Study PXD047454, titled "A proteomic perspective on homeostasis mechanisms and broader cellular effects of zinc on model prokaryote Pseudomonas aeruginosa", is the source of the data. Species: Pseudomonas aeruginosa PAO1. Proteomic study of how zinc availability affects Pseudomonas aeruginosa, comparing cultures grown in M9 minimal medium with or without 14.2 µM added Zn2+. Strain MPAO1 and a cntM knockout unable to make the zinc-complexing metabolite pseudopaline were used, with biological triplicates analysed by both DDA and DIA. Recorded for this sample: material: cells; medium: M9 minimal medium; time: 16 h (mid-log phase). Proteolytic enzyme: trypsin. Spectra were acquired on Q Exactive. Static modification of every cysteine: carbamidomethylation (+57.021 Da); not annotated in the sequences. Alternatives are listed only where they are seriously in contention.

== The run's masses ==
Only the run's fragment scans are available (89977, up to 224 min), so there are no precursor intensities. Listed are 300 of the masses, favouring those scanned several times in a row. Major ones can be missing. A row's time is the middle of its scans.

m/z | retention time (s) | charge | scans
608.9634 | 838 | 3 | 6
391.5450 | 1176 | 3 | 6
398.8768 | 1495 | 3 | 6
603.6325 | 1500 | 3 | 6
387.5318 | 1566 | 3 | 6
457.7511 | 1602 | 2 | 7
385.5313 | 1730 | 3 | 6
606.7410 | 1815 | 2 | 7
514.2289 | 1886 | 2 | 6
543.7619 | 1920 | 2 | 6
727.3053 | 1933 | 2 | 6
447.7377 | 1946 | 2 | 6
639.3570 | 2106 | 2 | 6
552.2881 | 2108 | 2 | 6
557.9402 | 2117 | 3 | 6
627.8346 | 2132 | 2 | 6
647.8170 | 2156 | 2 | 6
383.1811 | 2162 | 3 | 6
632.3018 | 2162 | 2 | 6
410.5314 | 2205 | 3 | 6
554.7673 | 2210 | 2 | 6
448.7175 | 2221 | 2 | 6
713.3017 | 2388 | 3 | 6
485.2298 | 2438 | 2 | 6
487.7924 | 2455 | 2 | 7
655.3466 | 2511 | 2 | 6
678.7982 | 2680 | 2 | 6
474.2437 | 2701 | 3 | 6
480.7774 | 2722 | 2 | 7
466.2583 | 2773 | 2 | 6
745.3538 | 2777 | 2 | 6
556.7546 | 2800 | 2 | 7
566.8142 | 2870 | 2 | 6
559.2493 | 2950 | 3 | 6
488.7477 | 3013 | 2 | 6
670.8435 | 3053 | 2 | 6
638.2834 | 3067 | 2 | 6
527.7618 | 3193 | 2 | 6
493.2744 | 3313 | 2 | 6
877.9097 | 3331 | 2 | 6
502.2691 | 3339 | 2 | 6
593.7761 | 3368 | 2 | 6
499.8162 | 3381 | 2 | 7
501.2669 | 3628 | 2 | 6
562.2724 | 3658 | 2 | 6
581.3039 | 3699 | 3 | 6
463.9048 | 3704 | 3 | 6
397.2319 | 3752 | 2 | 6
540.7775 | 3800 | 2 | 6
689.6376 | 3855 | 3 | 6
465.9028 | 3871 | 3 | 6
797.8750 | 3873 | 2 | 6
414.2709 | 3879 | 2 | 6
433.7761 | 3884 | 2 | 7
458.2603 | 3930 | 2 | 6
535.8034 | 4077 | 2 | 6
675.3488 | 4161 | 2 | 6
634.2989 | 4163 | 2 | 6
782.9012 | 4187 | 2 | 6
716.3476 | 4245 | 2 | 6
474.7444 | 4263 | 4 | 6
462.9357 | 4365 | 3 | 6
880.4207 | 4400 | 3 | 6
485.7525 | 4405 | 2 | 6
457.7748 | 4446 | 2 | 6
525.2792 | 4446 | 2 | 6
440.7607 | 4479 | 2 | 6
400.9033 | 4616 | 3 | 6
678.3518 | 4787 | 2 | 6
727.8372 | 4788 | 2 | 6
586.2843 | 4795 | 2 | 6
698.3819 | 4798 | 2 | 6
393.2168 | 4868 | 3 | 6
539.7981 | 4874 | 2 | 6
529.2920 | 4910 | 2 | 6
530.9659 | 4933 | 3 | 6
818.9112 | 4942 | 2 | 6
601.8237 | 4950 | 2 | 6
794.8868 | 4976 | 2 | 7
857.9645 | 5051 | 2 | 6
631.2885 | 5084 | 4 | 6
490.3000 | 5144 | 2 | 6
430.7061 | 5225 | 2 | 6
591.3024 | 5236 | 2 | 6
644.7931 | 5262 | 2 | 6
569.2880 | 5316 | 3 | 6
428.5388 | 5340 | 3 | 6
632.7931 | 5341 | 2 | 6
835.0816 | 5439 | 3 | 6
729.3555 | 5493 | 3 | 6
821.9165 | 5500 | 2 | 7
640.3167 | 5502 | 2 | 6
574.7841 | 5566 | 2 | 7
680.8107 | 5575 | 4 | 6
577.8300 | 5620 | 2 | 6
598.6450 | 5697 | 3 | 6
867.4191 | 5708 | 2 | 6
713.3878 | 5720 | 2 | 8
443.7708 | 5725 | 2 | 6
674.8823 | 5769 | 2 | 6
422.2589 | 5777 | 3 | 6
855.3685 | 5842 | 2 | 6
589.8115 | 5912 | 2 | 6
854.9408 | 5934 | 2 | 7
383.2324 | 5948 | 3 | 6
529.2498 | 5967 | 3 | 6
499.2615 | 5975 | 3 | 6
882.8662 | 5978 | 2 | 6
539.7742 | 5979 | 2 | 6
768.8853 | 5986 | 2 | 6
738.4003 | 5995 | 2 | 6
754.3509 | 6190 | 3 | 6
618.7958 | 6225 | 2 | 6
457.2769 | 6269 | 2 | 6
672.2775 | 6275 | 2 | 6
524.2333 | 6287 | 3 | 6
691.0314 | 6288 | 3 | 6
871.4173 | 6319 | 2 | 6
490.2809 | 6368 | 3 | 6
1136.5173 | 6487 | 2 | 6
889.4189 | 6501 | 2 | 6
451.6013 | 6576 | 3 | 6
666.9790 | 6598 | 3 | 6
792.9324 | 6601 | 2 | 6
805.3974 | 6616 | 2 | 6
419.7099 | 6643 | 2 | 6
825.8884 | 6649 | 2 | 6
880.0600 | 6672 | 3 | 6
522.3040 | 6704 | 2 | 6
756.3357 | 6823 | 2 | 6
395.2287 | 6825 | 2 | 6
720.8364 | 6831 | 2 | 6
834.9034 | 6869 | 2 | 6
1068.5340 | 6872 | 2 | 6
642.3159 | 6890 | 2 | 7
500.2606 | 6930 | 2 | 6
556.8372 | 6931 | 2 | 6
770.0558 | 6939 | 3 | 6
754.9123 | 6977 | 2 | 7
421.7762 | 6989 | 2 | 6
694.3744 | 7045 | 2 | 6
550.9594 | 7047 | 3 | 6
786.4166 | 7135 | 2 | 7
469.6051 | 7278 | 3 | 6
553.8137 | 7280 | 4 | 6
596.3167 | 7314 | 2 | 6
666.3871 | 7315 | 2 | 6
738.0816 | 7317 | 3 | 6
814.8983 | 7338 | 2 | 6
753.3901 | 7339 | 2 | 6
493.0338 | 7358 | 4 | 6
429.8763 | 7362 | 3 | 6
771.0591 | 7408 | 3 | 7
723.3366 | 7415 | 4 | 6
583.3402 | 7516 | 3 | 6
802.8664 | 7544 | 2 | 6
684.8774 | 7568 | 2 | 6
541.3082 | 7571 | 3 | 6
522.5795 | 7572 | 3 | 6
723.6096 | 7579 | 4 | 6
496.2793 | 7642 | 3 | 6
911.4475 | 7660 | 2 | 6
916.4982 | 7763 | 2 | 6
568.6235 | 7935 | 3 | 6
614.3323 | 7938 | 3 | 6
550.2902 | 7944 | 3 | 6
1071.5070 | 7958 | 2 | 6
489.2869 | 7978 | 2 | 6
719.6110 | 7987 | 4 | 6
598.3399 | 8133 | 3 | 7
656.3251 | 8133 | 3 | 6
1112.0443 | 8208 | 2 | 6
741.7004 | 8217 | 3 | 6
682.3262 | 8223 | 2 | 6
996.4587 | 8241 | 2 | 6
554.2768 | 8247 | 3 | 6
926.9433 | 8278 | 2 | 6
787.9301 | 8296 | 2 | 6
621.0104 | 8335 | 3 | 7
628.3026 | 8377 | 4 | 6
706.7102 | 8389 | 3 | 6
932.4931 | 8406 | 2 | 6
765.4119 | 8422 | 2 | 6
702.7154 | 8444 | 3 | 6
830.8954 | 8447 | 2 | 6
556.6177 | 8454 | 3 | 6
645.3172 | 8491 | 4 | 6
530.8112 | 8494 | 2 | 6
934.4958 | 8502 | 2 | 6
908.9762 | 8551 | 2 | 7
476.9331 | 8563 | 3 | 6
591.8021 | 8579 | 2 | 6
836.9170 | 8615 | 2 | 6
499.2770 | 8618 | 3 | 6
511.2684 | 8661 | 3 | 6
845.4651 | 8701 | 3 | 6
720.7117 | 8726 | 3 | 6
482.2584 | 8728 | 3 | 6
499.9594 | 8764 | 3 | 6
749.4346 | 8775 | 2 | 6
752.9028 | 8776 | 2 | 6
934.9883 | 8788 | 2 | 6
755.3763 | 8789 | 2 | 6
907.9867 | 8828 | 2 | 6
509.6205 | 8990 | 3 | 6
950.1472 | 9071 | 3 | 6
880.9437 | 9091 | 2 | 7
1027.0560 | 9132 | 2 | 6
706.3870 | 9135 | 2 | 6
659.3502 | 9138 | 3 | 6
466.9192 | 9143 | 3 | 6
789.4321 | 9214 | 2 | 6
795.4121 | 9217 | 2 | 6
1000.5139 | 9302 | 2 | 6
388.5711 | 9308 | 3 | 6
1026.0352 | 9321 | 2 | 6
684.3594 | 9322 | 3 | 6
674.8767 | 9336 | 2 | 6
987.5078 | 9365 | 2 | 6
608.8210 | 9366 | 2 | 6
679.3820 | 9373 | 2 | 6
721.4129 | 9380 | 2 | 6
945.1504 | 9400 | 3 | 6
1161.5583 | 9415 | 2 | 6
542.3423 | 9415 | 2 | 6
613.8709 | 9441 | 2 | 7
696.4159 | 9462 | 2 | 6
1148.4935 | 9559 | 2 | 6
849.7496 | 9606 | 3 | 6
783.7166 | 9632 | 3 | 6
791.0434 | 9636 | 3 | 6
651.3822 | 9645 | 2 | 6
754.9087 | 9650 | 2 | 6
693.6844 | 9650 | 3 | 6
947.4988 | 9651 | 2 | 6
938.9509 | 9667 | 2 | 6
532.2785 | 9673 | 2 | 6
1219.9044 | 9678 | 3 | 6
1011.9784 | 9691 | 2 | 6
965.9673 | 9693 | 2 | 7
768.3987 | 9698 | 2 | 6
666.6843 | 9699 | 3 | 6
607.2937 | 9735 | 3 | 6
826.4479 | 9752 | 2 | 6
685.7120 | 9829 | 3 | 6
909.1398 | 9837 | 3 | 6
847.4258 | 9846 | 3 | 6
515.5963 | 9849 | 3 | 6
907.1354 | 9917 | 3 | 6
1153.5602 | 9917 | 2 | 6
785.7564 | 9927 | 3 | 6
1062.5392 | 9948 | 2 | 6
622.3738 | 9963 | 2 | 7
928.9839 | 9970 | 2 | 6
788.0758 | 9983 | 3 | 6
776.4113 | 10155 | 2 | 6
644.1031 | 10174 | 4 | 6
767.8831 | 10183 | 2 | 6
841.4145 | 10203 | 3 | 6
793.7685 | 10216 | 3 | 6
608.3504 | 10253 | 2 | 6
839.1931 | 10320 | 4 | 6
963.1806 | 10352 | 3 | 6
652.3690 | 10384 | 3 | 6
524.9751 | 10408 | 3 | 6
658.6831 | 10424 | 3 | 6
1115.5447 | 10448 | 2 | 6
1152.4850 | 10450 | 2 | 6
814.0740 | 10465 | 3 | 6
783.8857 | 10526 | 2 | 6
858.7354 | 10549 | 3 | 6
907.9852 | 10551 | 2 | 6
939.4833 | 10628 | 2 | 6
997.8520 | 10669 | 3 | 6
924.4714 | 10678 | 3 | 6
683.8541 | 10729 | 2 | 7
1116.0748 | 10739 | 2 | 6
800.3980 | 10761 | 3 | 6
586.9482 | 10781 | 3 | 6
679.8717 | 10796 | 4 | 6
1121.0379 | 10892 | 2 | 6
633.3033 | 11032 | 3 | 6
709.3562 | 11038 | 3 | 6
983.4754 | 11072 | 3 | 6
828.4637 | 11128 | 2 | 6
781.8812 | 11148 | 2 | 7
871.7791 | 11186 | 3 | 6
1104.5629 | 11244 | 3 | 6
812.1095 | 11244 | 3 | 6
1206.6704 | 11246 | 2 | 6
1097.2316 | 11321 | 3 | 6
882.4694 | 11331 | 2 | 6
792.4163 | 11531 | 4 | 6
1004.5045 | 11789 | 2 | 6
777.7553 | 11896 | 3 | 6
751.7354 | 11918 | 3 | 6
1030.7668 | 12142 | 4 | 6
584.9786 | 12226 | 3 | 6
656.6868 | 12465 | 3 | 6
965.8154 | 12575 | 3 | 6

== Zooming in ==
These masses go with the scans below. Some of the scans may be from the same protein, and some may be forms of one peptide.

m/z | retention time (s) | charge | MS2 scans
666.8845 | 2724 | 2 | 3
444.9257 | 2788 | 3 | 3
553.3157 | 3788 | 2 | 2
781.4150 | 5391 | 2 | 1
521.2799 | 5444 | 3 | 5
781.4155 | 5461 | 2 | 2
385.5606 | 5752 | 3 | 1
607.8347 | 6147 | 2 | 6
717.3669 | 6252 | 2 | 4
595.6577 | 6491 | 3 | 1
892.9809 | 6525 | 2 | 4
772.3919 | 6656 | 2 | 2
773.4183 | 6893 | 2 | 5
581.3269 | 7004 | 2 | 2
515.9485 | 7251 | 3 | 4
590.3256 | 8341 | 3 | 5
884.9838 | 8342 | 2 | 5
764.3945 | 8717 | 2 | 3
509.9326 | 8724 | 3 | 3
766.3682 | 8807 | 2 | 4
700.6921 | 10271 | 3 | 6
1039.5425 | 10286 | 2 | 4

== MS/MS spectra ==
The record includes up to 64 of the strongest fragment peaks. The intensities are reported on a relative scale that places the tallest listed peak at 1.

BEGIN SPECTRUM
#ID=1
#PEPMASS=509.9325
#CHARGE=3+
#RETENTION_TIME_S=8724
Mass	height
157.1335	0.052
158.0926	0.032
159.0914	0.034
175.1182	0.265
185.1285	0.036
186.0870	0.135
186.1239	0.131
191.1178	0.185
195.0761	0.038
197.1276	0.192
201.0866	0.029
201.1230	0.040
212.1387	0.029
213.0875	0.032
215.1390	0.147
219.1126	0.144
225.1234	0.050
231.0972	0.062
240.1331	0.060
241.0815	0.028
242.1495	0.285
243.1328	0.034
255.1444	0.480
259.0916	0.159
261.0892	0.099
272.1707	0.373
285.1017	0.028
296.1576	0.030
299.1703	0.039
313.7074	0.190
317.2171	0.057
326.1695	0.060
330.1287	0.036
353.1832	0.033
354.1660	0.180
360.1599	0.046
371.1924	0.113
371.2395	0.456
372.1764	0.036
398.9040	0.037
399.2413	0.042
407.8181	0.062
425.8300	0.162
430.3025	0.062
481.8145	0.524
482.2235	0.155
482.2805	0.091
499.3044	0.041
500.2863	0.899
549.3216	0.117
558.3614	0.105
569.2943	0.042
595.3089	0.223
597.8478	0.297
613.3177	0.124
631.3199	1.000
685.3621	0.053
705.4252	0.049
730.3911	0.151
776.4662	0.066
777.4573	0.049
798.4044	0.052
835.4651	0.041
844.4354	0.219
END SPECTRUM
Proposed peptide: EELQLANVMEVPR (confident)
From: Large ribosomal subunit protein uL5 (rplE, Q9HWE7)
Fragment annotation:
y5	631.3199
y4	500.2863
y2-17	255.1444
y3	371.2395
y2	272.1707
int. LQ	242.1495
y1	175.1182
b5-18	595.3089
y7	844.4354
int. VP	197.1276
b3-18	354.1660
b2	259.0916
b4-18	482.2235
y6	730.3911
int. EL-28	215.1390
int. AN	186.0870
y3^2+	186.1239
b5	613.3177
int. ELQ	371.1924
int. ME	261.0892
a2	231.0972
int. EVP	326.1695
int. LA-28	157.1335
b7	798.4044
int. EL-18	225.1234
int. VME	360.1599
int. LAN	299.1703
b3	372.1764
int. LA	185.1285
int. EL	243.1328
int. ELQ-18	353.1832
y1-17	158.0926
b2-18	241.0815

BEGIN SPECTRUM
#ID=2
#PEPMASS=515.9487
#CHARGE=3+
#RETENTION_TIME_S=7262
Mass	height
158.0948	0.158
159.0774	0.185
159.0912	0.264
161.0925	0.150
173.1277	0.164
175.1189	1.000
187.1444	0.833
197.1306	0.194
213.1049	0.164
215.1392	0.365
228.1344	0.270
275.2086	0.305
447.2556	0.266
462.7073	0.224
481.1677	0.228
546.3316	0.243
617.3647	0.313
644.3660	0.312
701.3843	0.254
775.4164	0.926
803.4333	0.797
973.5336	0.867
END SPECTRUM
Proposed peptide: ITLNMGLGEAVGDKK (confident)
From: Large ribosomal subunit protein uL5 (rplE, Q9HWE7)
Fragment annotation:
y10	973.5336
a2	187.1444
y8	803.4333
b2	215.1392
y6	617.3647
y2	275.2086
int. LN	228.1344
y4	447.2556
y5	546.3316
b2-18	197.1306

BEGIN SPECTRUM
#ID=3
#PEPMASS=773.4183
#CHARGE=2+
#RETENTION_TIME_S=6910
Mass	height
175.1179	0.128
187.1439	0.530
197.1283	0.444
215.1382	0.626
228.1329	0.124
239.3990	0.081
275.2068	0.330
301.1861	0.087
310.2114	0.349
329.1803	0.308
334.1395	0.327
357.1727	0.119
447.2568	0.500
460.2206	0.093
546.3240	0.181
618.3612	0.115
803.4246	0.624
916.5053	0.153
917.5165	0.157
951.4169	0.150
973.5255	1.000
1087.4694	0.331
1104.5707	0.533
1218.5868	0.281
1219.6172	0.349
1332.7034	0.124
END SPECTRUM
Same neutral mass as scan 2, at another charge, but 6 min earlier. Shared peaks include scan 2's b2, y2, y4, y5, y8 and y10.
Proposed peptide: ITLNMGLGEAVGDKK (confident)
From: Large ribosomal subunit protein uL5 (rplE, Q9HWE7)
Fragment annotation:
y10	973.5255
b2	215.1382
y8	803.4246
y11	1104.5707
a2	187.1439
y4	447.2568
b2-18	197.1283
b3-18	310.2114
y2	275.2068
int. TLN	329.1803
y5	546.3240
y9 13C	917.5165
y9	916.5053
int. LN	228.1329
int. TLNM	460.2206

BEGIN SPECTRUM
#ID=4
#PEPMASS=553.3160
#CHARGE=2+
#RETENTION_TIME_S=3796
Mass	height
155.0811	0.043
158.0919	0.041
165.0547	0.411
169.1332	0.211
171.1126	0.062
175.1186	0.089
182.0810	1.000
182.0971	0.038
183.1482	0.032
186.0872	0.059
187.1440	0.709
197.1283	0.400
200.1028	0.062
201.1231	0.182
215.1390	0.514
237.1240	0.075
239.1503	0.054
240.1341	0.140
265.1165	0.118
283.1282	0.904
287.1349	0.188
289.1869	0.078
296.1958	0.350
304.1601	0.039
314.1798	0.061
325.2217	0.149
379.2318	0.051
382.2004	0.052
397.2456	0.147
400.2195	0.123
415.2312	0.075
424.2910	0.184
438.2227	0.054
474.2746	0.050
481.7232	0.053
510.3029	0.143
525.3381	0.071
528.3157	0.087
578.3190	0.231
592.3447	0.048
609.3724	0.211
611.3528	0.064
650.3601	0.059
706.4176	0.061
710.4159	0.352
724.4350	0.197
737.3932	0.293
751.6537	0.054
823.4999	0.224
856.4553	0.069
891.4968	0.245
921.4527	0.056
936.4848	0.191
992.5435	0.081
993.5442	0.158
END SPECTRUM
Proposed peptide: ITGQKPVVTY (confident)
From: Large ribosomal subunit protein uL5 (rplE, Q9HWE7)
Fragment annotation:
y1	182.0810
y2	283.1282
a2	187.1440
b2	215.1390
b2-18	197.1283
int. PVV	296.1958
y8	891.4968
y5	578.3190
b8	823.4999
b7	724.4350
int. TGQ	287.1349
int. KPVV	424.2910
int. VT	201.1231
int. KPV	325.2217
int. PVVT	397.2456
b5-18	510.3029
b4	400.2195
y2-18	265.1165
b5	528.3157
y9	992.5435
int. TGQK	415.2312
y6	706.4176
int. GQK	314.1798
int. GQ	186.0872
y3	382.2004
int. GQ-28	158.0919

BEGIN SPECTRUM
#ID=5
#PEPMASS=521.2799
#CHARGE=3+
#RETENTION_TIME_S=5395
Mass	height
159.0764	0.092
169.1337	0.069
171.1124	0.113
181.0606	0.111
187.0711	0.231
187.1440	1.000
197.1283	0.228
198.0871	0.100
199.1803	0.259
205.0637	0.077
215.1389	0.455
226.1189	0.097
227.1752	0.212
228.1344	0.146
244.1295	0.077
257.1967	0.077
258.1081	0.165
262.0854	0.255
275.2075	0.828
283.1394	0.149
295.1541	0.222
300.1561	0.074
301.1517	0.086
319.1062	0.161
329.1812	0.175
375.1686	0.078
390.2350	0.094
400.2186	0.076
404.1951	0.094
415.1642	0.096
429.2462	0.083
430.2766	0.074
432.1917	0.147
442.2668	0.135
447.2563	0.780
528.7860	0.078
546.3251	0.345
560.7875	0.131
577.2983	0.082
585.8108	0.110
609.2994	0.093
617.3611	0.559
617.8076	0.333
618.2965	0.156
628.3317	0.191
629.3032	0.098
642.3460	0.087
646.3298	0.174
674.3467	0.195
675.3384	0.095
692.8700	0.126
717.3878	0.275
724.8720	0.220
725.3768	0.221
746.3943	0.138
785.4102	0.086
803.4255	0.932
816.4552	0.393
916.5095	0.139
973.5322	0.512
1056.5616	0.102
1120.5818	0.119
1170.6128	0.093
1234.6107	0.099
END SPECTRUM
Against scan 2, the neutral mass is about 15.99 Da heavier. Recurring here: that scan's b2, y2, y4, y5, y6, y8 and y10.
Proposed peptide: ITLNM(ox)GLGEAVGDKK (confident)
From: Large ribosomal subunit protein uL5 (rplE, Q9HWE7)
Fragment annotation:
a2	187.1440
y8	803.4255
y2	275.2075
y4	447.2563
y6	617.3611
y10	973.5322
b2	215.1389
y5	546.3251
y12^2+	617.8076
int. NM(ox)	262.0854
int. GE	187.0711
b2-18	197.1283
y14^2+ 13C	725.3768
y14^2+	724.8720
y13^2+	674.3467
int. TLN	329.1812
int. GEA	258.1081
int. NM(ox)G	319.1062
int. LNM(ox)G	432.1917
int. LN	228.1344
y9	916.5095
b4	442.2668
y11^2+	560.7875
y14-64^2+	692.8700
int. GL	171.1124
y12-64^2+	585.8108
y11-64	1056.5616
y12	1234.6107
y3	390.2350
y12-64	1170.6128
y12-17^2+	609.2994
int. GE-28	159.0764
y8-18	785.4102
int. GDK	301.1517
y4-18	429.2462
int. LNM(ox)	375.1686
y11-64^2+	528.7860
int. M(ox)G	205.0637
y2-18	257.1967
int. DK	244.1295
int. VGDK	400.2186
int. LGE	300.1561

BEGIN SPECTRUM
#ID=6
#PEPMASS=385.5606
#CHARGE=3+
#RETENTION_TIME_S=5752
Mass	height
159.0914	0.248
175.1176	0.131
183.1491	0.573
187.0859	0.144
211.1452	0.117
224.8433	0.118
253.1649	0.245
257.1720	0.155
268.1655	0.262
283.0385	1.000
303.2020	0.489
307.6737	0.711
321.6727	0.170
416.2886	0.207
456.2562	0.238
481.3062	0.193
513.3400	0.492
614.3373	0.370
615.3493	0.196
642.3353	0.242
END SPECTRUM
Proposed peptide: IREGWPIGVK (probable)
From: Large ribosomal subunit protein uL5 (rplE, Q9HWE7)
Fragment annotation:
y5	513.3400
y3	303.2020
a5	614.3373
int. PIG	268.1655
immonium W	159.0914
b2-17	253.1649
b5	642.3353
b4	456.2562
y4	416.2886
b5^2+	321.6727
y5^2+	257.1720

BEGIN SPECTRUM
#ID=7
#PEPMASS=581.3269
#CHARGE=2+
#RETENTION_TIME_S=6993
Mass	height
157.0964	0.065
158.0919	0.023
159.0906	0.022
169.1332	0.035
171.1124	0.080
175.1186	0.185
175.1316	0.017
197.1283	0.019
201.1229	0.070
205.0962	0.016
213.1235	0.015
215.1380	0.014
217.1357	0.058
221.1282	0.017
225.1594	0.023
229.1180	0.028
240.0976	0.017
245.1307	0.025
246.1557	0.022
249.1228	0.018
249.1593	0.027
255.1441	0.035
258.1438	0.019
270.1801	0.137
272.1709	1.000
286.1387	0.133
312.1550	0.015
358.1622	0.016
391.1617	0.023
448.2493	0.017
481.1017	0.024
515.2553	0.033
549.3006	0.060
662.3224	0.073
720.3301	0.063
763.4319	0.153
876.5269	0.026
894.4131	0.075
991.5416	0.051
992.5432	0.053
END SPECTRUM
Proposed peptide: GLDITLTTTAR (confident)
From: Large ribosomal subunit protein uL5 (rplE, Q9HWE7)
Fragment annotation:
y1	175.1186
y7	763.4319
b3	286.1387
b2	171.1124
y5	549.3006
y9 13C	992.5432
y9	991.5416
y8	876.5269
y1-17	158.0919
y2	246.1557
a3	258.1438
y4	448.2493
Likely interfering peptide: GVLMTFGADPR (2+, m/z 582.30): b2 157.0964, b3 270.1801, y2 272.1709, y5 515.2553, y6 662.3224, y8 894.4131

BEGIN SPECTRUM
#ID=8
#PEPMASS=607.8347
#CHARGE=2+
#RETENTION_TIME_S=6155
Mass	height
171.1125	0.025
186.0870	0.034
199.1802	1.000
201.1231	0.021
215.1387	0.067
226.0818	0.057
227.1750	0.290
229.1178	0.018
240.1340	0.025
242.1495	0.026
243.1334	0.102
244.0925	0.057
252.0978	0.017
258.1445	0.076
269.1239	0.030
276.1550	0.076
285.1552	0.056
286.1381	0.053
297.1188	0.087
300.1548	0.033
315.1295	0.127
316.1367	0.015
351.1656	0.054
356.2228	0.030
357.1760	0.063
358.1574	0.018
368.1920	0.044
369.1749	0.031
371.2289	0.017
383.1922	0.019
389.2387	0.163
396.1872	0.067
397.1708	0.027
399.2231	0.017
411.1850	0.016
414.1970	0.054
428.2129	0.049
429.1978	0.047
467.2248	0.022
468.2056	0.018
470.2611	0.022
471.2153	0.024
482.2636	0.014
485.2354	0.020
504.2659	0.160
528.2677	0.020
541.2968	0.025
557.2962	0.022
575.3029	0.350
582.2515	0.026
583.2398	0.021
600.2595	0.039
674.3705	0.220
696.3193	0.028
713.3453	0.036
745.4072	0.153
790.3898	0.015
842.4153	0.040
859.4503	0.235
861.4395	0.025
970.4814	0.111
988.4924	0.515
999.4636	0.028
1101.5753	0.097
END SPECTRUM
Proposed peptide: IIENAVADLEK (confident)
From: Large ribosomal subunit protein uL5 (rplE, Q9HWE7)
Fragment annotation:
a2	199.1802
y9	988.4924
y5	575.3029
b2	227.1750
y8	859.4503
y6	674.3705
y3	389.2387
y4	504.2659
y7	745.4072
int. ENA	315.1295
y9-18	970.4814
int. IE	243.1334
y10	1101.5753
int. ENA-18	297.1188
y2-18	258.1445
y2	276.1550
int. IE-28	215.1387
int. IEN	357.1760
int. EN	244.0925
int. EN-18	226.0818
int. NAV	285.1552
int. ENAV	414.1970
int. VAD	286.1381
int. IENA	428.2129
int. ADLE	429.1978
int. NA	186.0870
int. ADL	300.1548
int. AVA	242.1495
int. AV	171.1125
b5	541.2968
b4	470.2611
y5-18	557.2962
int. DL-28	201.1231
int. DLE	358.1574
int. DL	229.1178
y3-18	371.2289
int. VADL	399.2231

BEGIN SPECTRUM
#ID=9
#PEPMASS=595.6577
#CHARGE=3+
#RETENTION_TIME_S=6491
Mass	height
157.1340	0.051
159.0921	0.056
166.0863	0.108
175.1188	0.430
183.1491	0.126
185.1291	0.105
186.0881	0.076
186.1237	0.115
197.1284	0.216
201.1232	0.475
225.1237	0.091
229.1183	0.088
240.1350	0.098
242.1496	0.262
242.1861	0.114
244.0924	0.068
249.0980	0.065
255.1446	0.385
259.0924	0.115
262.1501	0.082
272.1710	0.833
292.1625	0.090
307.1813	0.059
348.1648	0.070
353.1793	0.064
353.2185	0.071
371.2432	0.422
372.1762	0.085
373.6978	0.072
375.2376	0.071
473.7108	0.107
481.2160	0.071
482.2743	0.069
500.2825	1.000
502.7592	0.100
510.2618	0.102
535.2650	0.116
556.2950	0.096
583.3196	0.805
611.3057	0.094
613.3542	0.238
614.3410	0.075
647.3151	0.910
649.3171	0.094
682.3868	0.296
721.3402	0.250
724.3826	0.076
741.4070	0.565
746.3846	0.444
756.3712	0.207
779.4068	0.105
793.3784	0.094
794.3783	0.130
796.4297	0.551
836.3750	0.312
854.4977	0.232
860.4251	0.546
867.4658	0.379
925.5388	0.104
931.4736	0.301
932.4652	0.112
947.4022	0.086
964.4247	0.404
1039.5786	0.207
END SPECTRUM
Compared with scan 1, this peptide measures about 257.18 Da heavier. The peaks in common include that scan's y1, y2, y3, y3^2+ and y4.
Proposed peptide: LKEELQLANVM(ox)EVPR (confident)
From: Large ribosomal subunit protein uL5 (rplE, Q9HWE7)
Fragment annotation:
y4	500.2825
y5	647.3151
y2	272.1710
y5-64	583.3196
b6	741.4070
y7-64	796.4297
y7	860.4251
int. EV-28	201.1232
y6	746.3846
y1	175.1188
y3	371.2432
y2-17	255.1446
y8-64	867.4658
y8	931.4736
y6-64	682.3868
int. LQ	242.1496
b5	613.3542
b7	854.4977
int. VP	197.1284
b9	1039.5786
int. EE	259.0924
y3^2+	186.1237
b2	242.1861
int. LA	185.1291
b8	925.5388
int. EV	229.1183
int. EEL	372.1762
b6-17	724.3826
int. AN	186.0881
y6^2+	373.6978
b3-18	353.2185
y4-18	482.2743
b5^2+	307.1813
int. LA-28	157.1340

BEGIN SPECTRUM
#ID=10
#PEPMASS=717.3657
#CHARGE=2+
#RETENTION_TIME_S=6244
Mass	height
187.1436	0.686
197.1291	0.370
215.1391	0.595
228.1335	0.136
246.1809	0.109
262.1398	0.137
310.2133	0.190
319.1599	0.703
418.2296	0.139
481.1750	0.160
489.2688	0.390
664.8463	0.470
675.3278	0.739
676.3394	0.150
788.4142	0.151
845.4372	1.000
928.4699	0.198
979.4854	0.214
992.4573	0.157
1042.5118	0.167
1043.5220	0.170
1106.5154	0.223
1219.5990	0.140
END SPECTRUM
Relative to scan 5, this peptide measures about 128.10 Da lighter. Recurring here: that scan's b2. Moved by the same mass: scan 5's y3 to 262.1398 (y2 here), y4 to 319.1599 (y3 here), y5 to 418.2296 (y4 here), y6 to 489.2688 (y5 here), y8 to 675.3278 (y7 here).
Proposed peptide: ITLNM(ox)GLGEAVGDK (confident)
From: Large ribosomal subunit protein uL5 (rplE, Q9HWE7)
Fragment annotation:
y9	845.4372
y7	675.3278
y3	319.1599
a2	187.1436
b2	215.1391
y5	489.2688
b2-18	197.1291
y11	1106.5154
y10-64	928.4699
b3-18	310.2133
y11-64 13C	1043.5220
y11-64	1042.5118
y8	788.4142
y12	1219.5990
y4	418.2296
y2	262.1398
int. LN	228.1335

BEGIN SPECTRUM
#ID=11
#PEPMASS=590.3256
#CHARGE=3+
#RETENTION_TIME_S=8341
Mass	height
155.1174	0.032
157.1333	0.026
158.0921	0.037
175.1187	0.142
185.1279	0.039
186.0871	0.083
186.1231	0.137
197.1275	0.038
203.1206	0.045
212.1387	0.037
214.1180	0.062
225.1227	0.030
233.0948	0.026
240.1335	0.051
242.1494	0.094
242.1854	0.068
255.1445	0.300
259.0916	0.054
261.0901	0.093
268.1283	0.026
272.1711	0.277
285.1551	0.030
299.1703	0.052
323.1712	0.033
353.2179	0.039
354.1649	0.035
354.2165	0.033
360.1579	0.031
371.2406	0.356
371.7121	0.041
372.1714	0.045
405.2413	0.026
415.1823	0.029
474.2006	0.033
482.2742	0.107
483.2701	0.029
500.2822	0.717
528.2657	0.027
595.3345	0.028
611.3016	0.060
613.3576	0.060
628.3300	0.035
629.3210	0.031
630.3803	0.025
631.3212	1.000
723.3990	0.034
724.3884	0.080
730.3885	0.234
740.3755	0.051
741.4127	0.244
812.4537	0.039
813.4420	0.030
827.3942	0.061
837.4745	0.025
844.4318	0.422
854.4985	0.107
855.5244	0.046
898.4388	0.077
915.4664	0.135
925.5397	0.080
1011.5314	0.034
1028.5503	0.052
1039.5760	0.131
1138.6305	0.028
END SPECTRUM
Compared with scan 9, the neutral mass is about 16.00 Da lighter. Shared peaks include that scan's b7, b8, b9, y1, y2, y3, y3^2+ and y4. Moved by the same mass: scan 9's y5 to 631.3212, y6 to 730.3885, y7 to 844.4318, y8 to 915.4664.
Proposed peptide: LKEELQLANVMEVPR (confident)
From: Large ribosomal subunit protein uL5 (rplE, Q9HWE7)
Fragment annotation:
y5	631.3212
y4	500.2822
y7	844.4318
y3	371.2406
y2-17	255.1445
y2	272.1711
b6	741.4127
y6	730.3885
y1	175.1187
y3^2+	186.1231
y8	915.4664
b9	1039.5760
y4-18	482.2742
b7	854.4985
int. LQ	242.1494
int. ME	261.0901
int. AN	186.0871
b6-17	724.3884
b8	925.5397
y8-17	898.4388
b2	242.1854
int. NV	214.1180
b5	613.3576
int. EE	259.0916
int. LAN	299.1703
y9	1028.5503
b3-18	353.2179
int. LA	185.1279
int. VP	197.1275
y1-17	158.0921
b6-18	723.3990
y9-17	1011.5314
y3-17	354.2165
int. NVME	474.2006
int. VME	360.1579
int. ANV	285.1551
int. LA-28	157.1333
int. ME-28	233.0948
b7-17	837.4745

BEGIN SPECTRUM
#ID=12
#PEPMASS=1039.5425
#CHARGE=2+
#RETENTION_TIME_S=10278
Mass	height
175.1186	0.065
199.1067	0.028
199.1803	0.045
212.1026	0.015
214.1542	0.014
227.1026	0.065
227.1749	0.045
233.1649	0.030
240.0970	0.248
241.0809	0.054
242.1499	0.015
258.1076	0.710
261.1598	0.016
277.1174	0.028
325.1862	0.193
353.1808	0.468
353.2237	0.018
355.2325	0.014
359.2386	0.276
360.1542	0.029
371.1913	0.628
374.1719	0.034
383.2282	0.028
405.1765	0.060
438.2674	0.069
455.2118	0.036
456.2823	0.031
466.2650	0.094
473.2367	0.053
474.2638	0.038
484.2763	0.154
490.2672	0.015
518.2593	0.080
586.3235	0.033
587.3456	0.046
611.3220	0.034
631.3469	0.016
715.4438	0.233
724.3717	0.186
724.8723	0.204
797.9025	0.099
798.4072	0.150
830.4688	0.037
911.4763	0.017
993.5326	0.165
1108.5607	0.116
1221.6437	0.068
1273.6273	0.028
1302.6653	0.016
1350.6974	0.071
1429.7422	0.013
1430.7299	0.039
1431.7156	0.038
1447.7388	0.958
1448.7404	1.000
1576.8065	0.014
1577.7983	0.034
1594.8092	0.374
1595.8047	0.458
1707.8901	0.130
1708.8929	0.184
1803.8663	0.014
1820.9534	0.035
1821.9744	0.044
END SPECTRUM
Proposed peptide: EQIIFPEIDYDKIDALR (confident)
From: Large ribosomal subunit protein uL5 (rplE, Q9HWE7)
Fragment annotation:
y12 13C	1448.7404
y12	1447.7388
b2	258.1076
b3	371.1913
b3-18	353.1808
y13 13C	1595.8047
y13	1594.8092
y3	359.2386
b2-18	240.0970
y6	715.4438
y12^2+ 13C	724.8723
y12^2+	724.3717
y14 13C	1708.8929
y8	993.5326
b4	484.2763
y13^2+ 13C	798.4072
y14	1707.8901
y9	1108.5607
y13^2+	797.9025
b4-18	466.2650
y11	1350.6974
y10	1221.6437
int. PE	227.1026
y1	175.1186
b2-17	241.0809
y5	587.3456
int. II-28	199.1803
int. II	227.1749
y4	474.2638
y7	830.4688
int. PEID	455.2118
y10^2+	611.3220
int. FPE	374.1719
a4	456.2823
int. IF-28	233.1649
int. PE-28	199.1067
int. IF	261.1598
b5	631.3469
int. QI	242.1499
y13-18	1576.8065
int. QII	355.2325
int. QI-28	214.1542

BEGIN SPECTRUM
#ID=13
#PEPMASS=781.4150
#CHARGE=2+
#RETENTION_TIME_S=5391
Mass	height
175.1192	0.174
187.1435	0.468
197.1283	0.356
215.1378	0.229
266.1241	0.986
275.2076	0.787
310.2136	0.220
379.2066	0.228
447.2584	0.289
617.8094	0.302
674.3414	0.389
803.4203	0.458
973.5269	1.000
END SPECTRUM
Same neutral mass as scan 5, in a different charge state and at about the same time. The peaks in common include that scan's b2, y2, y4, y8, y10, y12^2+ and y13^2+.
Proposed peptide: ITLNM(ox)GLGEAVGDKK (probable)
From: Large ribosomal subunit protein uL5 (rplE, Q9HWE7)
Fragment annotation:
y10	973.5269
y2	275.2076
a2	187.1435
y8	803.4203
y13^2+	674.3414
b2-18	197.1283
y12^2+	617.8094
y4	447.2584
b2	215.1378
b3-18	310.2136

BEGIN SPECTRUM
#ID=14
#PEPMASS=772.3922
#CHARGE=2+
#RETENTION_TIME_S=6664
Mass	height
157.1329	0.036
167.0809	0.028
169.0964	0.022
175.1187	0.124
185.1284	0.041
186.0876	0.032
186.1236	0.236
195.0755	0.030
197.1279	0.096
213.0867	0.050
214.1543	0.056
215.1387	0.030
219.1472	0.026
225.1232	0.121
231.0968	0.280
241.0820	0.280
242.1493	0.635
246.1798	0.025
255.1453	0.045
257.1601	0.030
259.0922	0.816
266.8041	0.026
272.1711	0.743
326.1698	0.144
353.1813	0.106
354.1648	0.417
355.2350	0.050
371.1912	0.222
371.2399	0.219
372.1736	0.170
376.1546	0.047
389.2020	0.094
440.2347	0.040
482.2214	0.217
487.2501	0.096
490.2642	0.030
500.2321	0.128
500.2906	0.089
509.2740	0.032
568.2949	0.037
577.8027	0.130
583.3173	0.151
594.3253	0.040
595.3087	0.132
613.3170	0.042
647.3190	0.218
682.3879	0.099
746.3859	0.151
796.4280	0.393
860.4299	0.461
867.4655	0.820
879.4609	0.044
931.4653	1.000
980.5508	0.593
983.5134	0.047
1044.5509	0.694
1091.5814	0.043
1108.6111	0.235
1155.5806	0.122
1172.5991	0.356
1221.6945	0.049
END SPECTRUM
Relative to scan 1, the neutral mass is about 15.99 Da heavier. The peaks in common include that scan's b2, b3, b5, y1, y2 and y3. Shifted by that mass: that scan's y5 to 647.3190, y6 to 746.3859, y7 to 860.4299.
Proposed peptide: EELQLANVM(ox)EVPR (confident)
From: Large ribosomal subunit protein uL5 (rplE, Q9HWE7)
Fragment annotation:
y8	931.4653
y8-64	867.4655
b2	259.0922
y2	272.1711
y9	1044.5509
int. LQ	242.1493
y9-64	980.5508
y7	860.4299
b3-18	354.1648
y7-64	796.4280
y10	1172.5991
a2	231.0968
b2-18	241.0820
y10-64	1108.6111
int. ELQ	371.1912
y3	371.2399
y5	647.3190
b4-18	482.2214
b3	372.1736
y5-64	583.3173
y6	746.3859
int. EVP	326.1698
b5-18	595.3087
y10-18^2+	577.8027
b4	500.2321
y1	175.1187
y10-17	1155.5806
int. ELQ-18	353.1813
y6-64	682.3879
int. VP	197.1279
int. LQ-28	214.1543
int. LQL	355.2350
y11-64	1221.6945
int. VM(ox)E	376.1546
y2-17	255.1453
b8-18	879.4609
b5	613.3170
int. LA	185.1284
int. LA-28	157.1329
int. AN	186.0876

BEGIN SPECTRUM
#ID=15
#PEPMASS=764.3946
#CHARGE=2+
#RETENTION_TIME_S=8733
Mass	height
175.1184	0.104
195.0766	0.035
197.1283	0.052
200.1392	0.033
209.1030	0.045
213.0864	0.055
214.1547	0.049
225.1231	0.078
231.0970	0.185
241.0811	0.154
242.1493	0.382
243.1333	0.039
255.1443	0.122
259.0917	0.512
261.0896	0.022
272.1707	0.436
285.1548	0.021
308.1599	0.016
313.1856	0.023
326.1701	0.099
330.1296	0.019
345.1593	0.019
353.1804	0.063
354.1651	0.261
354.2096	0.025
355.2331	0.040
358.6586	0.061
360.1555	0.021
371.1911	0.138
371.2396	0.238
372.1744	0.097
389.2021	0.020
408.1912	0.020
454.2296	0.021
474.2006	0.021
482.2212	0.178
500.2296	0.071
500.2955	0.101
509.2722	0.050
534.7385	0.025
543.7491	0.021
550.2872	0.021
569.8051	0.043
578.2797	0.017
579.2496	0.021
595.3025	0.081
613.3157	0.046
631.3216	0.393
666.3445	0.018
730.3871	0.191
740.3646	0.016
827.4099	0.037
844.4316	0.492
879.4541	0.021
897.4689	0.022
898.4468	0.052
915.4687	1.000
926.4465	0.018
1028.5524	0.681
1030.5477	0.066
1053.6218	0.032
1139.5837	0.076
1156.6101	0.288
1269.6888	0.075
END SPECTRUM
The same neutral mass as scan 1, in a different charge state and at about the same time. Shared peaks include that scan's b3, b5, y1, y2, y3, y5, y6 and y7.
Proposed peptide: EELQLANVMEVPR (confident)
From: Large ribosomal subunit protein uL5 (rplE, Q9HWE7)
Fragment annotation:
y8	915.4687
y9	1028.5524
b2	259.0917
y7	844.4316
y2	272.1707
y5	631.3216
int. LQ	242.1493
y10	1156.6101
b3-18	354.1651
y3	371.2396
y6	730.3871
a2	231.0970
b4-18	482.2212
b2-18	241.0811
int. ELQ	371.1911
y2-17	255.1443
y1	175.1184
int. EVP	326.1701
b3	372.1744
b5-18	595.3025
int. EL-18	225.1231
y10-17	1139.5837
y11	1269.6888
b4	500.2296
int. ELQ-18	353.1804
int. VP	197.1283
y8-17	898.4468
int. LQ-28	214.1547
b5	613.3157
y10-18^2+	569.8051
int. LQL	355.2331
int. EL	243.1333
y7-17	827.4099
y3-17	354.2096
int. QLA	313.1856
b8	897.4689
int. ME	261.0896
int. ANV	285.1548
b8-18	879.4541
int. NVME	474.2006
int. VME	360.1555
int. NVM	345.1593
b6-18	666.3445
int. EVP-18	308.1599

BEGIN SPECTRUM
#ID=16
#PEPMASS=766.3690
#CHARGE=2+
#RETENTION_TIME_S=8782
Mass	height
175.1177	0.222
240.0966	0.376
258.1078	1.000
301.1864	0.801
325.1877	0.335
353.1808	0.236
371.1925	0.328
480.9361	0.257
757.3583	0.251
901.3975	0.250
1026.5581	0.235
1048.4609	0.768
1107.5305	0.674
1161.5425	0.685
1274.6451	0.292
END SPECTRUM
Proposed peptide: EQIIFPEIDYDK + a sodium ion in place of a proton (+21.982 Da) (site open) (possible)
From: Large ribosomal subunit protein uL5 (rplE, Q9HWE7), if the peptide is right
Fragment annotation:
b2	258.1078
y8	1048.4609
y9	1161.5425
b9	1107.5305
b2-18	240.0966
b3	371.1925
y10	1274.6451
precursor-18^2+	757.3583
y7	901.3975
b3-18	353.1808

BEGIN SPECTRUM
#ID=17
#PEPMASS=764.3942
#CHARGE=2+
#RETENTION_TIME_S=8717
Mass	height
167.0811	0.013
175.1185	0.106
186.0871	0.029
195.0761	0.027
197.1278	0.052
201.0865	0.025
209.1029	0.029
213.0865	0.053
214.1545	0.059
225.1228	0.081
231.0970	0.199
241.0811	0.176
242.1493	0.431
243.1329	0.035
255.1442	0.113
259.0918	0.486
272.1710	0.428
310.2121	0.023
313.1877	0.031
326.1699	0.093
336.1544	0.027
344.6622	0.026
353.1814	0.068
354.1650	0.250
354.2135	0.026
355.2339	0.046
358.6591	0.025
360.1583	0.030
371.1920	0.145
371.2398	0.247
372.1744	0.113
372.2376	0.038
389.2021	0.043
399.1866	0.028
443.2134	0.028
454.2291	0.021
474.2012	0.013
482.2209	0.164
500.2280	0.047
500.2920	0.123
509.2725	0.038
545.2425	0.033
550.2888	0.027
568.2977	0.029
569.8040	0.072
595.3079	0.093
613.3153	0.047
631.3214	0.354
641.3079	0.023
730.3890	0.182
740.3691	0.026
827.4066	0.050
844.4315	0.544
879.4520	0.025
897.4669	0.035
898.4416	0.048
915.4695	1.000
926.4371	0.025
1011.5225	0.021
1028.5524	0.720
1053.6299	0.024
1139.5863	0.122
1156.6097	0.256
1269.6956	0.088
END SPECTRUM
The same precursor as scan 15 and at about the same time. Recurring here: scan 15's y3, y5, y6, y7, y8, y9, y10 and y11.
Proposed peptide: EELQLANVMEVPR (confident)
From: Large ribosomal subunit protein uL5 (rplE, Q9HWE7)
Fragment annotation:
y8	915.4695
y9	1028.5524
y7	844.4315
b2	259.0918
int. LQ	242.1493
y2	272.1710
y5	631.3214
y10	1156.6097
b3-18	354.1650
y3	371.2398
a2	231.0970
y6	730.3890
b2-18	241.0811
b4-18	482.2209
int. ELQ	371.1920
y10-17	1139.5863
b3	372.1744
y2-17	255.1442
y1	175.1185
int. EVP	326.1699
b5-18	595.3079
y11	1269.6956
int. EL-18	225.1228
y10-18^2+	569.8040
int. ELQ-18	353.1814
int. LQ-28	214.1545
int. VP	197.1278
y7-17	827.4066
y8-17	898.4416
b5	613.3153
int. LQL	355.2339
int. EL	243.1329
b8	897.4669
int. QLA	313.1877
int. VME	360.1583
int. AN	186.0871
y3-17	354.2135
b8-18	879.4520
y9-17	1011.5225
int. NVME	474.2012

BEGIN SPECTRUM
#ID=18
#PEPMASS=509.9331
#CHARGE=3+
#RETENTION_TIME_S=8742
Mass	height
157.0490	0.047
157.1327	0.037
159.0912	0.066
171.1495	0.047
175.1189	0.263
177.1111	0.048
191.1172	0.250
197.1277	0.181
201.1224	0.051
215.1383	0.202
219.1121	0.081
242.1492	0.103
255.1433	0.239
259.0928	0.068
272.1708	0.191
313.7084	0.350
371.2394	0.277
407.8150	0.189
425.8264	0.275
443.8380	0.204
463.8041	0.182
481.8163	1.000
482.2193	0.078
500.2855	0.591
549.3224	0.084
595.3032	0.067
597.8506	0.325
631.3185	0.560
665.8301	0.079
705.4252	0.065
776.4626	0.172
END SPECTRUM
The same precursor as scan 1 and at about the same time. Recurring here: that scan's b2, y1, y2, y3, y4 and y5.
Proposed peptide: EELQLANVMEVPR (confident)
From: Large ribosomal subunit protein uL5 (rplE, Q9HWE7)
Fragment annotation:
y4	500.2855
y5	631.3185
y3	371.2394
y1	175.1189
y2-17	255.1433
y2	272.1708
b4-18	482.2193
b2	259.0928
b5-18	595.3032

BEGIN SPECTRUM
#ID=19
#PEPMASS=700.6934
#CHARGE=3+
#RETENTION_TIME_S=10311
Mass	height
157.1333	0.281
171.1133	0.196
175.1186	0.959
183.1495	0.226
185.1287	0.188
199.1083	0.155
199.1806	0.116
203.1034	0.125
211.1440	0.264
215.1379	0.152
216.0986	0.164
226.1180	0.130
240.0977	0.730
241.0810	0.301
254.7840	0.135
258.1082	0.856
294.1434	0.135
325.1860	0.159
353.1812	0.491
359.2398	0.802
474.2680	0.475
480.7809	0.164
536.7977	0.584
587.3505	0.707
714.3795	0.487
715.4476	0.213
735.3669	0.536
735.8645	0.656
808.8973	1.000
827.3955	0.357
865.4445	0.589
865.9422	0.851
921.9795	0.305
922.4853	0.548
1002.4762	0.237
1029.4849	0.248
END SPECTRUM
Compared with scan 12, the neutral mass is about 21.99 Da heavier. The peaks in common include scan 12's b2, y1, y3, y4, y5 and y6. Moved by the same mass, divided by the ion's charge: scan 12's y12^2+ to 735.3669, y13^2+ to 808.8973.
Proposed peptide: EQIIFPEIDYDKIDALR, carrying a sodium ion in place of a proton (+21.982 Da) at an undetermined site (probable)
From: Large ribosomal subunit protein uL5 (rplE, Q9HWE7)
Fragment annotation:
y13^2+	808.8973
y1	175.1186
b2	258.1082
y14^2+ 13C	865.9422
y3	359.2398
b2-18	240.0977
y5	587.3505
y12^2+ 13C	735.8645
y14^2+	865.4445
y15^2+ 13C	922.4853
y12^2+	735.3669
b3-18	353.1812
y4	474.2680
y15^2+	921.9795
b2-17	241.0810
int. AL-28	157.1333
y6	715.4476
int. AL	185.1287

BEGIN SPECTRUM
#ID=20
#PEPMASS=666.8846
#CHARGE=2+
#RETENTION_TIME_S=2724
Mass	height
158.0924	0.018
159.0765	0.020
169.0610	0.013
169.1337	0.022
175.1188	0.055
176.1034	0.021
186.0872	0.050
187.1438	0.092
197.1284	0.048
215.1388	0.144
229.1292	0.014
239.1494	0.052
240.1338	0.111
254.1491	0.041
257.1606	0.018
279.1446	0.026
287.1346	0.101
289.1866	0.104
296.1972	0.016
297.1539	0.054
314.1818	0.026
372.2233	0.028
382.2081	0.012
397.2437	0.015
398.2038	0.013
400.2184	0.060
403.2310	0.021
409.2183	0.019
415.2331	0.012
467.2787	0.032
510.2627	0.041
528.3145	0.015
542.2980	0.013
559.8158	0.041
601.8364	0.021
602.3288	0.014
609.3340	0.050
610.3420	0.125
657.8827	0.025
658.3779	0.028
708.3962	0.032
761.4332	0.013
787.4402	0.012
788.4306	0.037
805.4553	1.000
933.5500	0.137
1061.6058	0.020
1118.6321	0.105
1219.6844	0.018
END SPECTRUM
Compared with scan 4, the neutral mass is about 227.14 Da heavier. Recurring here: that scan's b2, b4 and b5. Moved by the same mass: scan 4's y1 to 409.2183 (y3 here), y2 to 510.2627 (y4 here), y3 to 609.3340 (y5 here), y5 to 805.4553 (y7 here), y6 to 933.5500 (y8 here).
Proposed peptide: ITGQKPVVTYAR (confident)
From: Large ribosomal subunit protein uL5 (rplE, Q9HWE7)
Fragment annotation:
y7	805.4553
b2	215.1388
y8	933.5500
y11^2+	610.3420
y10	1118.6321
int. TGQ	287.1346
a2	187.1438
b4	400.2184
y1	175.1188
int. GQ	186.0872
y5	609.3340
b2-18	197.1284
b3-18	254.1491
y10^2+	559.8158
y4	510.2627
y7-17	788.4306
y8^2+	467.2787
y6	708.3962
a4	372.2233
int. GQK	314.1818
precursor-18^2+	657.8827
y7^2+	403.2310
y9	1061.6058
int. TG	159.0765
y3	409.2183
y1-17	158.0924
int. QK	257.1606
y11	1219.6844
int. PVV	296.1972
int. PVVT	397.2437
b5	528.3145
y2-17	229.1292
b4-18	382.2081
y7-18	787.4402

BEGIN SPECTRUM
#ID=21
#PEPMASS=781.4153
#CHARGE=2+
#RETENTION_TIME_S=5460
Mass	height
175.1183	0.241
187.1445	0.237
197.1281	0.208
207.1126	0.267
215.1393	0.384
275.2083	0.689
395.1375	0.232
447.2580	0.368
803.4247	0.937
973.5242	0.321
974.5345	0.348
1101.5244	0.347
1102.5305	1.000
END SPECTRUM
Same precursor as scan 13. Shared peaks include scan 13's b2, y2, y4, y8 and y10.
Proposed peptide: ITLNM(ox)GLGEAVGDKK (probable)
From: Large ribosomal subunit protein uL5 (rplE, Q9HWE7)
Fragment annotation:
y8	803.4247
y2	275.2083
b2	215.1393
y4	447.2580
y10 13C	974.5345
y10	973.5242
a2	187.1445
b2-18	197.1281

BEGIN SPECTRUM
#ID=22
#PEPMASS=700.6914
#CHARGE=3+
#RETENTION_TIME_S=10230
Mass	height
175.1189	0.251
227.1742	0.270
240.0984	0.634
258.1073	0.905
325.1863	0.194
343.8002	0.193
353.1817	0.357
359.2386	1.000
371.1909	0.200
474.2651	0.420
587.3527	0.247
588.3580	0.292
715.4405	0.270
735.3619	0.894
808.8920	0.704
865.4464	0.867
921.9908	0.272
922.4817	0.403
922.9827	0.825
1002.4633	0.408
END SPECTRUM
The same precursor as scan 19. Shared peaks include scan 19's y3, y4, y5, y6, y12^2+, y13^2+, y14^2+ and y15^2+.
Proposed peptide: EQIIFPEIDYDKIDALR + a sodium ion in place of a proton (+21.982 Da) (site open) (probable)
From: Large ribosomal subunit protein uL5 (rplE, Q9HWE7)
Fragment annotation:
y3	359.2386
b2	258.1073
y12^2+	735.3619
y14^2+	865.4464
y13^2+	808.8920
b2-18	240.0984
y4	474.2651
b3-18	353.1817
y15^2+	921.9908
y6	715.4405
int. II	227.1742
y1	175.1189
y5	587.3527
b3	371.1909

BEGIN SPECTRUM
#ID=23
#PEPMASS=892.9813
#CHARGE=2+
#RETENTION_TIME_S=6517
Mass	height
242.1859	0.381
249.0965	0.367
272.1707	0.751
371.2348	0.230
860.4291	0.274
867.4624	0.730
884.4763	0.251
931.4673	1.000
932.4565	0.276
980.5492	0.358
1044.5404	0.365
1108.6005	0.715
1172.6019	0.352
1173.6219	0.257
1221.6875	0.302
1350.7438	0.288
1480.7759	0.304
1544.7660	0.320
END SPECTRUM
Same neutral mass as scan 9, at another charge and at about the same time. Shared peaks include scan 9's b2, y2, y7 and y8.
Proposed peptide: LKEELQLANVM(ox)EVPR (confident)
From: Large ribosomal subunit protein uL5 (rplE, Q9HWE7)
Fragment annotation:
y8	931.4673
y2	272.1707
y8-64	867.4624
b2	242.1859
y9	1044.5404
y9-64	980.5492
y10	1172.6019
y11-64	1221.6875
y12-64	1350.7438
y7	860.4291
precursor-17^2+	884.4763
b3	371.2348

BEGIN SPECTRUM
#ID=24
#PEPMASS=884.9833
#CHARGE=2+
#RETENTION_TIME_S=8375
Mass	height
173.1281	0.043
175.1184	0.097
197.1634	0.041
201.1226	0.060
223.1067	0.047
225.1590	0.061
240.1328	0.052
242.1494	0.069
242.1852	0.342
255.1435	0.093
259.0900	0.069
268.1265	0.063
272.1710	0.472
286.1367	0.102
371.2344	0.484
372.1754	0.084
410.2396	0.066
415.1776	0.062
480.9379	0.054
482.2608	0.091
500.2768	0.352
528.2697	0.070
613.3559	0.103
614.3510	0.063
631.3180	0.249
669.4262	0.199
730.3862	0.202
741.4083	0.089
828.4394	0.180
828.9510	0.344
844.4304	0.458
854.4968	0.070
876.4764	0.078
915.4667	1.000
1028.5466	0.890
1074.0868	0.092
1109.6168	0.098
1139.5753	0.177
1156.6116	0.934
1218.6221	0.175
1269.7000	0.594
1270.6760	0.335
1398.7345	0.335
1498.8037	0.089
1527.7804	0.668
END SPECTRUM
Same neutral mass as scan 11, in a different charge state. The peaks in common include scan 11's b7, y1, y2, y5, y6, y7, y8 and y9.
Proposed peptide: LKEELQLANVMEVPR (confident)
From: Large ribosomal subunit protein uL5 (rplE, Q9HWE7)
Fragment annotation:
y8	915.4667
y10	1156.6116
y9	1028.5466
y13	1527.7804
b11	1269.7000
b3	371.2344
y2	272.1710
y7	844.4304
b4	500.2768
b2	242.1852
b12	1398.7345
y5	631.3180
y6	730.3862
y14^2+	828.4394
y10-17	1139.5753
b5	613.3559
y1	175.1184
y2-17	255.1435
b4-18	482.2608
b6	741.4083
int. EEL	372.1754
precursor-17^2+	876.4764
b7	854.4968
int. EE	259.0900
int. LQ	242.1494
b2-17	225.1590

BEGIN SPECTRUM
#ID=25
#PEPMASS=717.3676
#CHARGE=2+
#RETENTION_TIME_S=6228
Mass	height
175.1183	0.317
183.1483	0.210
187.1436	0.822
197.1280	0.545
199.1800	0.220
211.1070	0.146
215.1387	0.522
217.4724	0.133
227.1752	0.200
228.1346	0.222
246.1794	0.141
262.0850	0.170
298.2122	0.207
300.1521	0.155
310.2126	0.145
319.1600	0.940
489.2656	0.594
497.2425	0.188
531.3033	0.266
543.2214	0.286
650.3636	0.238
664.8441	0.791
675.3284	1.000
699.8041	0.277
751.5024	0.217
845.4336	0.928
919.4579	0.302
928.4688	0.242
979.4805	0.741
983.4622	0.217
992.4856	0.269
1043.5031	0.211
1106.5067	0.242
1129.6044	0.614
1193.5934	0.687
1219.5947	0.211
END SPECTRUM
Same precursor as scan 10 and at about the same time. Recurring here: that scan's b2, y3, y5, y7, y9, y11 and y12.
Proposed peptide: ITLNM(ox)GLGEAVGDK (confident)
From: Large ribosomal subunit protein uL5 (rplE, Q9HWE7)
Fragment annotation:
y7	675.3284
y3	319.1600
y9	845.4336
a2	187.1436
y5	489.2656
b2-18	197.1280
b2	215.1387
y10-64	928.4688
y11	1106.5067
int. LN	228.1346
y12	1219.5947
int. NM(ox)	262.0850
int. LGE	300.1521
b3-18	310.2126

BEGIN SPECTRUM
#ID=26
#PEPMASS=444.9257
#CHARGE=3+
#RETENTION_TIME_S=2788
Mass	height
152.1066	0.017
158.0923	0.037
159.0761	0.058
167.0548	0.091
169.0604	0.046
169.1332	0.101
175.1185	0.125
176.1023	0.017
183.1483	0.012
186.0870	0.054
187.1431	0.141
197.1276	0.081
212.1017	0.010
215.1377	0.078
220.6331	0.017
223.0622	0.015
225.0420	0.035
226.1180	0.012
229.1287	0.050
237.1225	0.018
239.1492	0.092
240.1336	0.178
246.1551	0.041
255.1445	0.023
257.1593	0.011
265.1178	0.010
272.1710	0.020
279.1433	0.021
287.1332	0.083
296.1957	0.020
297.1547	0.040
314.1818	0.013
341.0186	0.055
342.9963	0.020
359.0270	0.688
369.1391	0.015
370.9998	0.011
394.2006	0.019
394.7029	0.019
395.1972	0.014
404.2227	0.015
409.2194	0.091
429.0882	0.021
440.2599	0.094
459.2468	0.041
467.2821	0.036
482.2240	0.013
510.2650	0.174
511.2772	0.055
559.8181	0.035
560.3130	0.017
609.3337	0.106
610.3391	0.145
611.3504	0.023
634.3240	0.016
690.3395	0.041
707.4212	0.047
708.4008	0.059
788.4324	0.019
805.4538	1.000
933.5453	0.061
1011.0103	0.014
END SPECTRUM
The same neutral mass as scan 20, at another charge. Shared peaks include that scan's y4, y5, y6, y7, y8, y8^2+, y10^2+ and y11^2+.
Proposed peptide: ITGQKPVVTYAR (confident)
From: Large ribosomal subunit protein uL5 (rplE, Q9HWE7)
Fragment annotation:
y7	805.4538
y4	510.2650
y11^2+	610.3391
a2	187.1431
y1	175.1185
y5	609.3337
y3	409.2194
int. TGQ	287.1332
b2-18	197.1276
b2	215.1377
y8	933.5453
y6	708.4008
int. TG	159.0761
int. GQ	186.0870
y2-17	229.1287
y2	246.1551
y1-17	158.0923
y8^2+	467.2821
y10^2+	559.8181
int. PVV	296.1957
y7-17	788.4324
int. TY-28	237.1225
int. GQK	314.1818
int. QK	257.1593
int. TY	265.1178

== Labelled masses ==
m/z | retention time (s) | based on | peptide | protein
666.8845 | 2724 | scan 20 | ITGQKPVVTYAR | rplE
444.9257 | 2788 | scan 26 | ITGQKPVVTYAR | rplE
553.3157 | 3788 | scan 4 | ITGQKPVVTY | rplE
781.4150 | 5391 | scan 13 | ITLNM(ox)GLGEAVGDKK | rplE
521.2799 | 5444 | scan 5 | ITLNM(ox)GLGEAVGDKK | rplE
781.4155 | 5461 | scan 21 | ITLNM(ox)GLGEAVGDKK | rplE
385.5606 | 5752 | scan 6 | IREGWPIGVK | rplE
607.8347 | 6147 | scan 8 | IIENAVADLEK | rplE
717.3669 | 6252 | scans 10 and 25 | ITLNM(ox)GLGEAVGDK | rplE
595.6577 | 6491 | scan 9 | LKEELQLANVM(ox)EVPR | rplE
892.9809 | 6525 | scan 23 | LKEELQLANVM(ox)EVPR | rplE
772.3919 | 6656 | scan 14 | EELQLANVM(ox)EVPR | rplE
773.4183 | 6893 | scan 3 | ITLNMGLGEAVGDKK | rplE
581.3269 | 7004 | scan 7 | GLDITLTTTAR | rplE
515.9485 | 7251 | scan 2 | ITLNMGLGEAVGDKK | rplE
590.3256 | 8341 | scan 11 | LKEELQLANVMEVPR | rplE
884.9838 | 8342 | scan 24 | LKEELQLANVMEVPR | rplE
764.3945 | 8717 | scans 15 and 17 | EELQLANVMEVPR | rplE
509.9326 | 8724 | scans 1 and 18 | EELQLANVMEVPR | rplE
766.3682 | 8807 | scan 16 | EQIIFPEIDYDK and a sodium ion in place of a proton (+21.982 Da), position not fixed by the fragments (only a guess) | rplE, if the peptide is right
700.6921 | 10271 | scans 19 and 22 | EQIIFPEIDYDKIDALR with a sodium ion in place of a proton (+21.982 Da) (unlocalised) | rplE
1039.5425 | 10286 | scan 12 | EQIIFPEIDYDKIDALR | rplE

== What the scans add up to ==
- Scans 1, 2, 3, 4, 5, 6, 7, 8, 9, 10, 11, 12, 13, 14, 15, 17, 18, 19, 20, 21, 22, 23, 24, 25 and 26: 10 peptides of Large ribosomal subunit protein uL5 (rplE, Q9HWE7). These scans cover residues 16-30, 34-71, 79-88 and 134-161 of its 179 residues. Scan 16 may belong here too.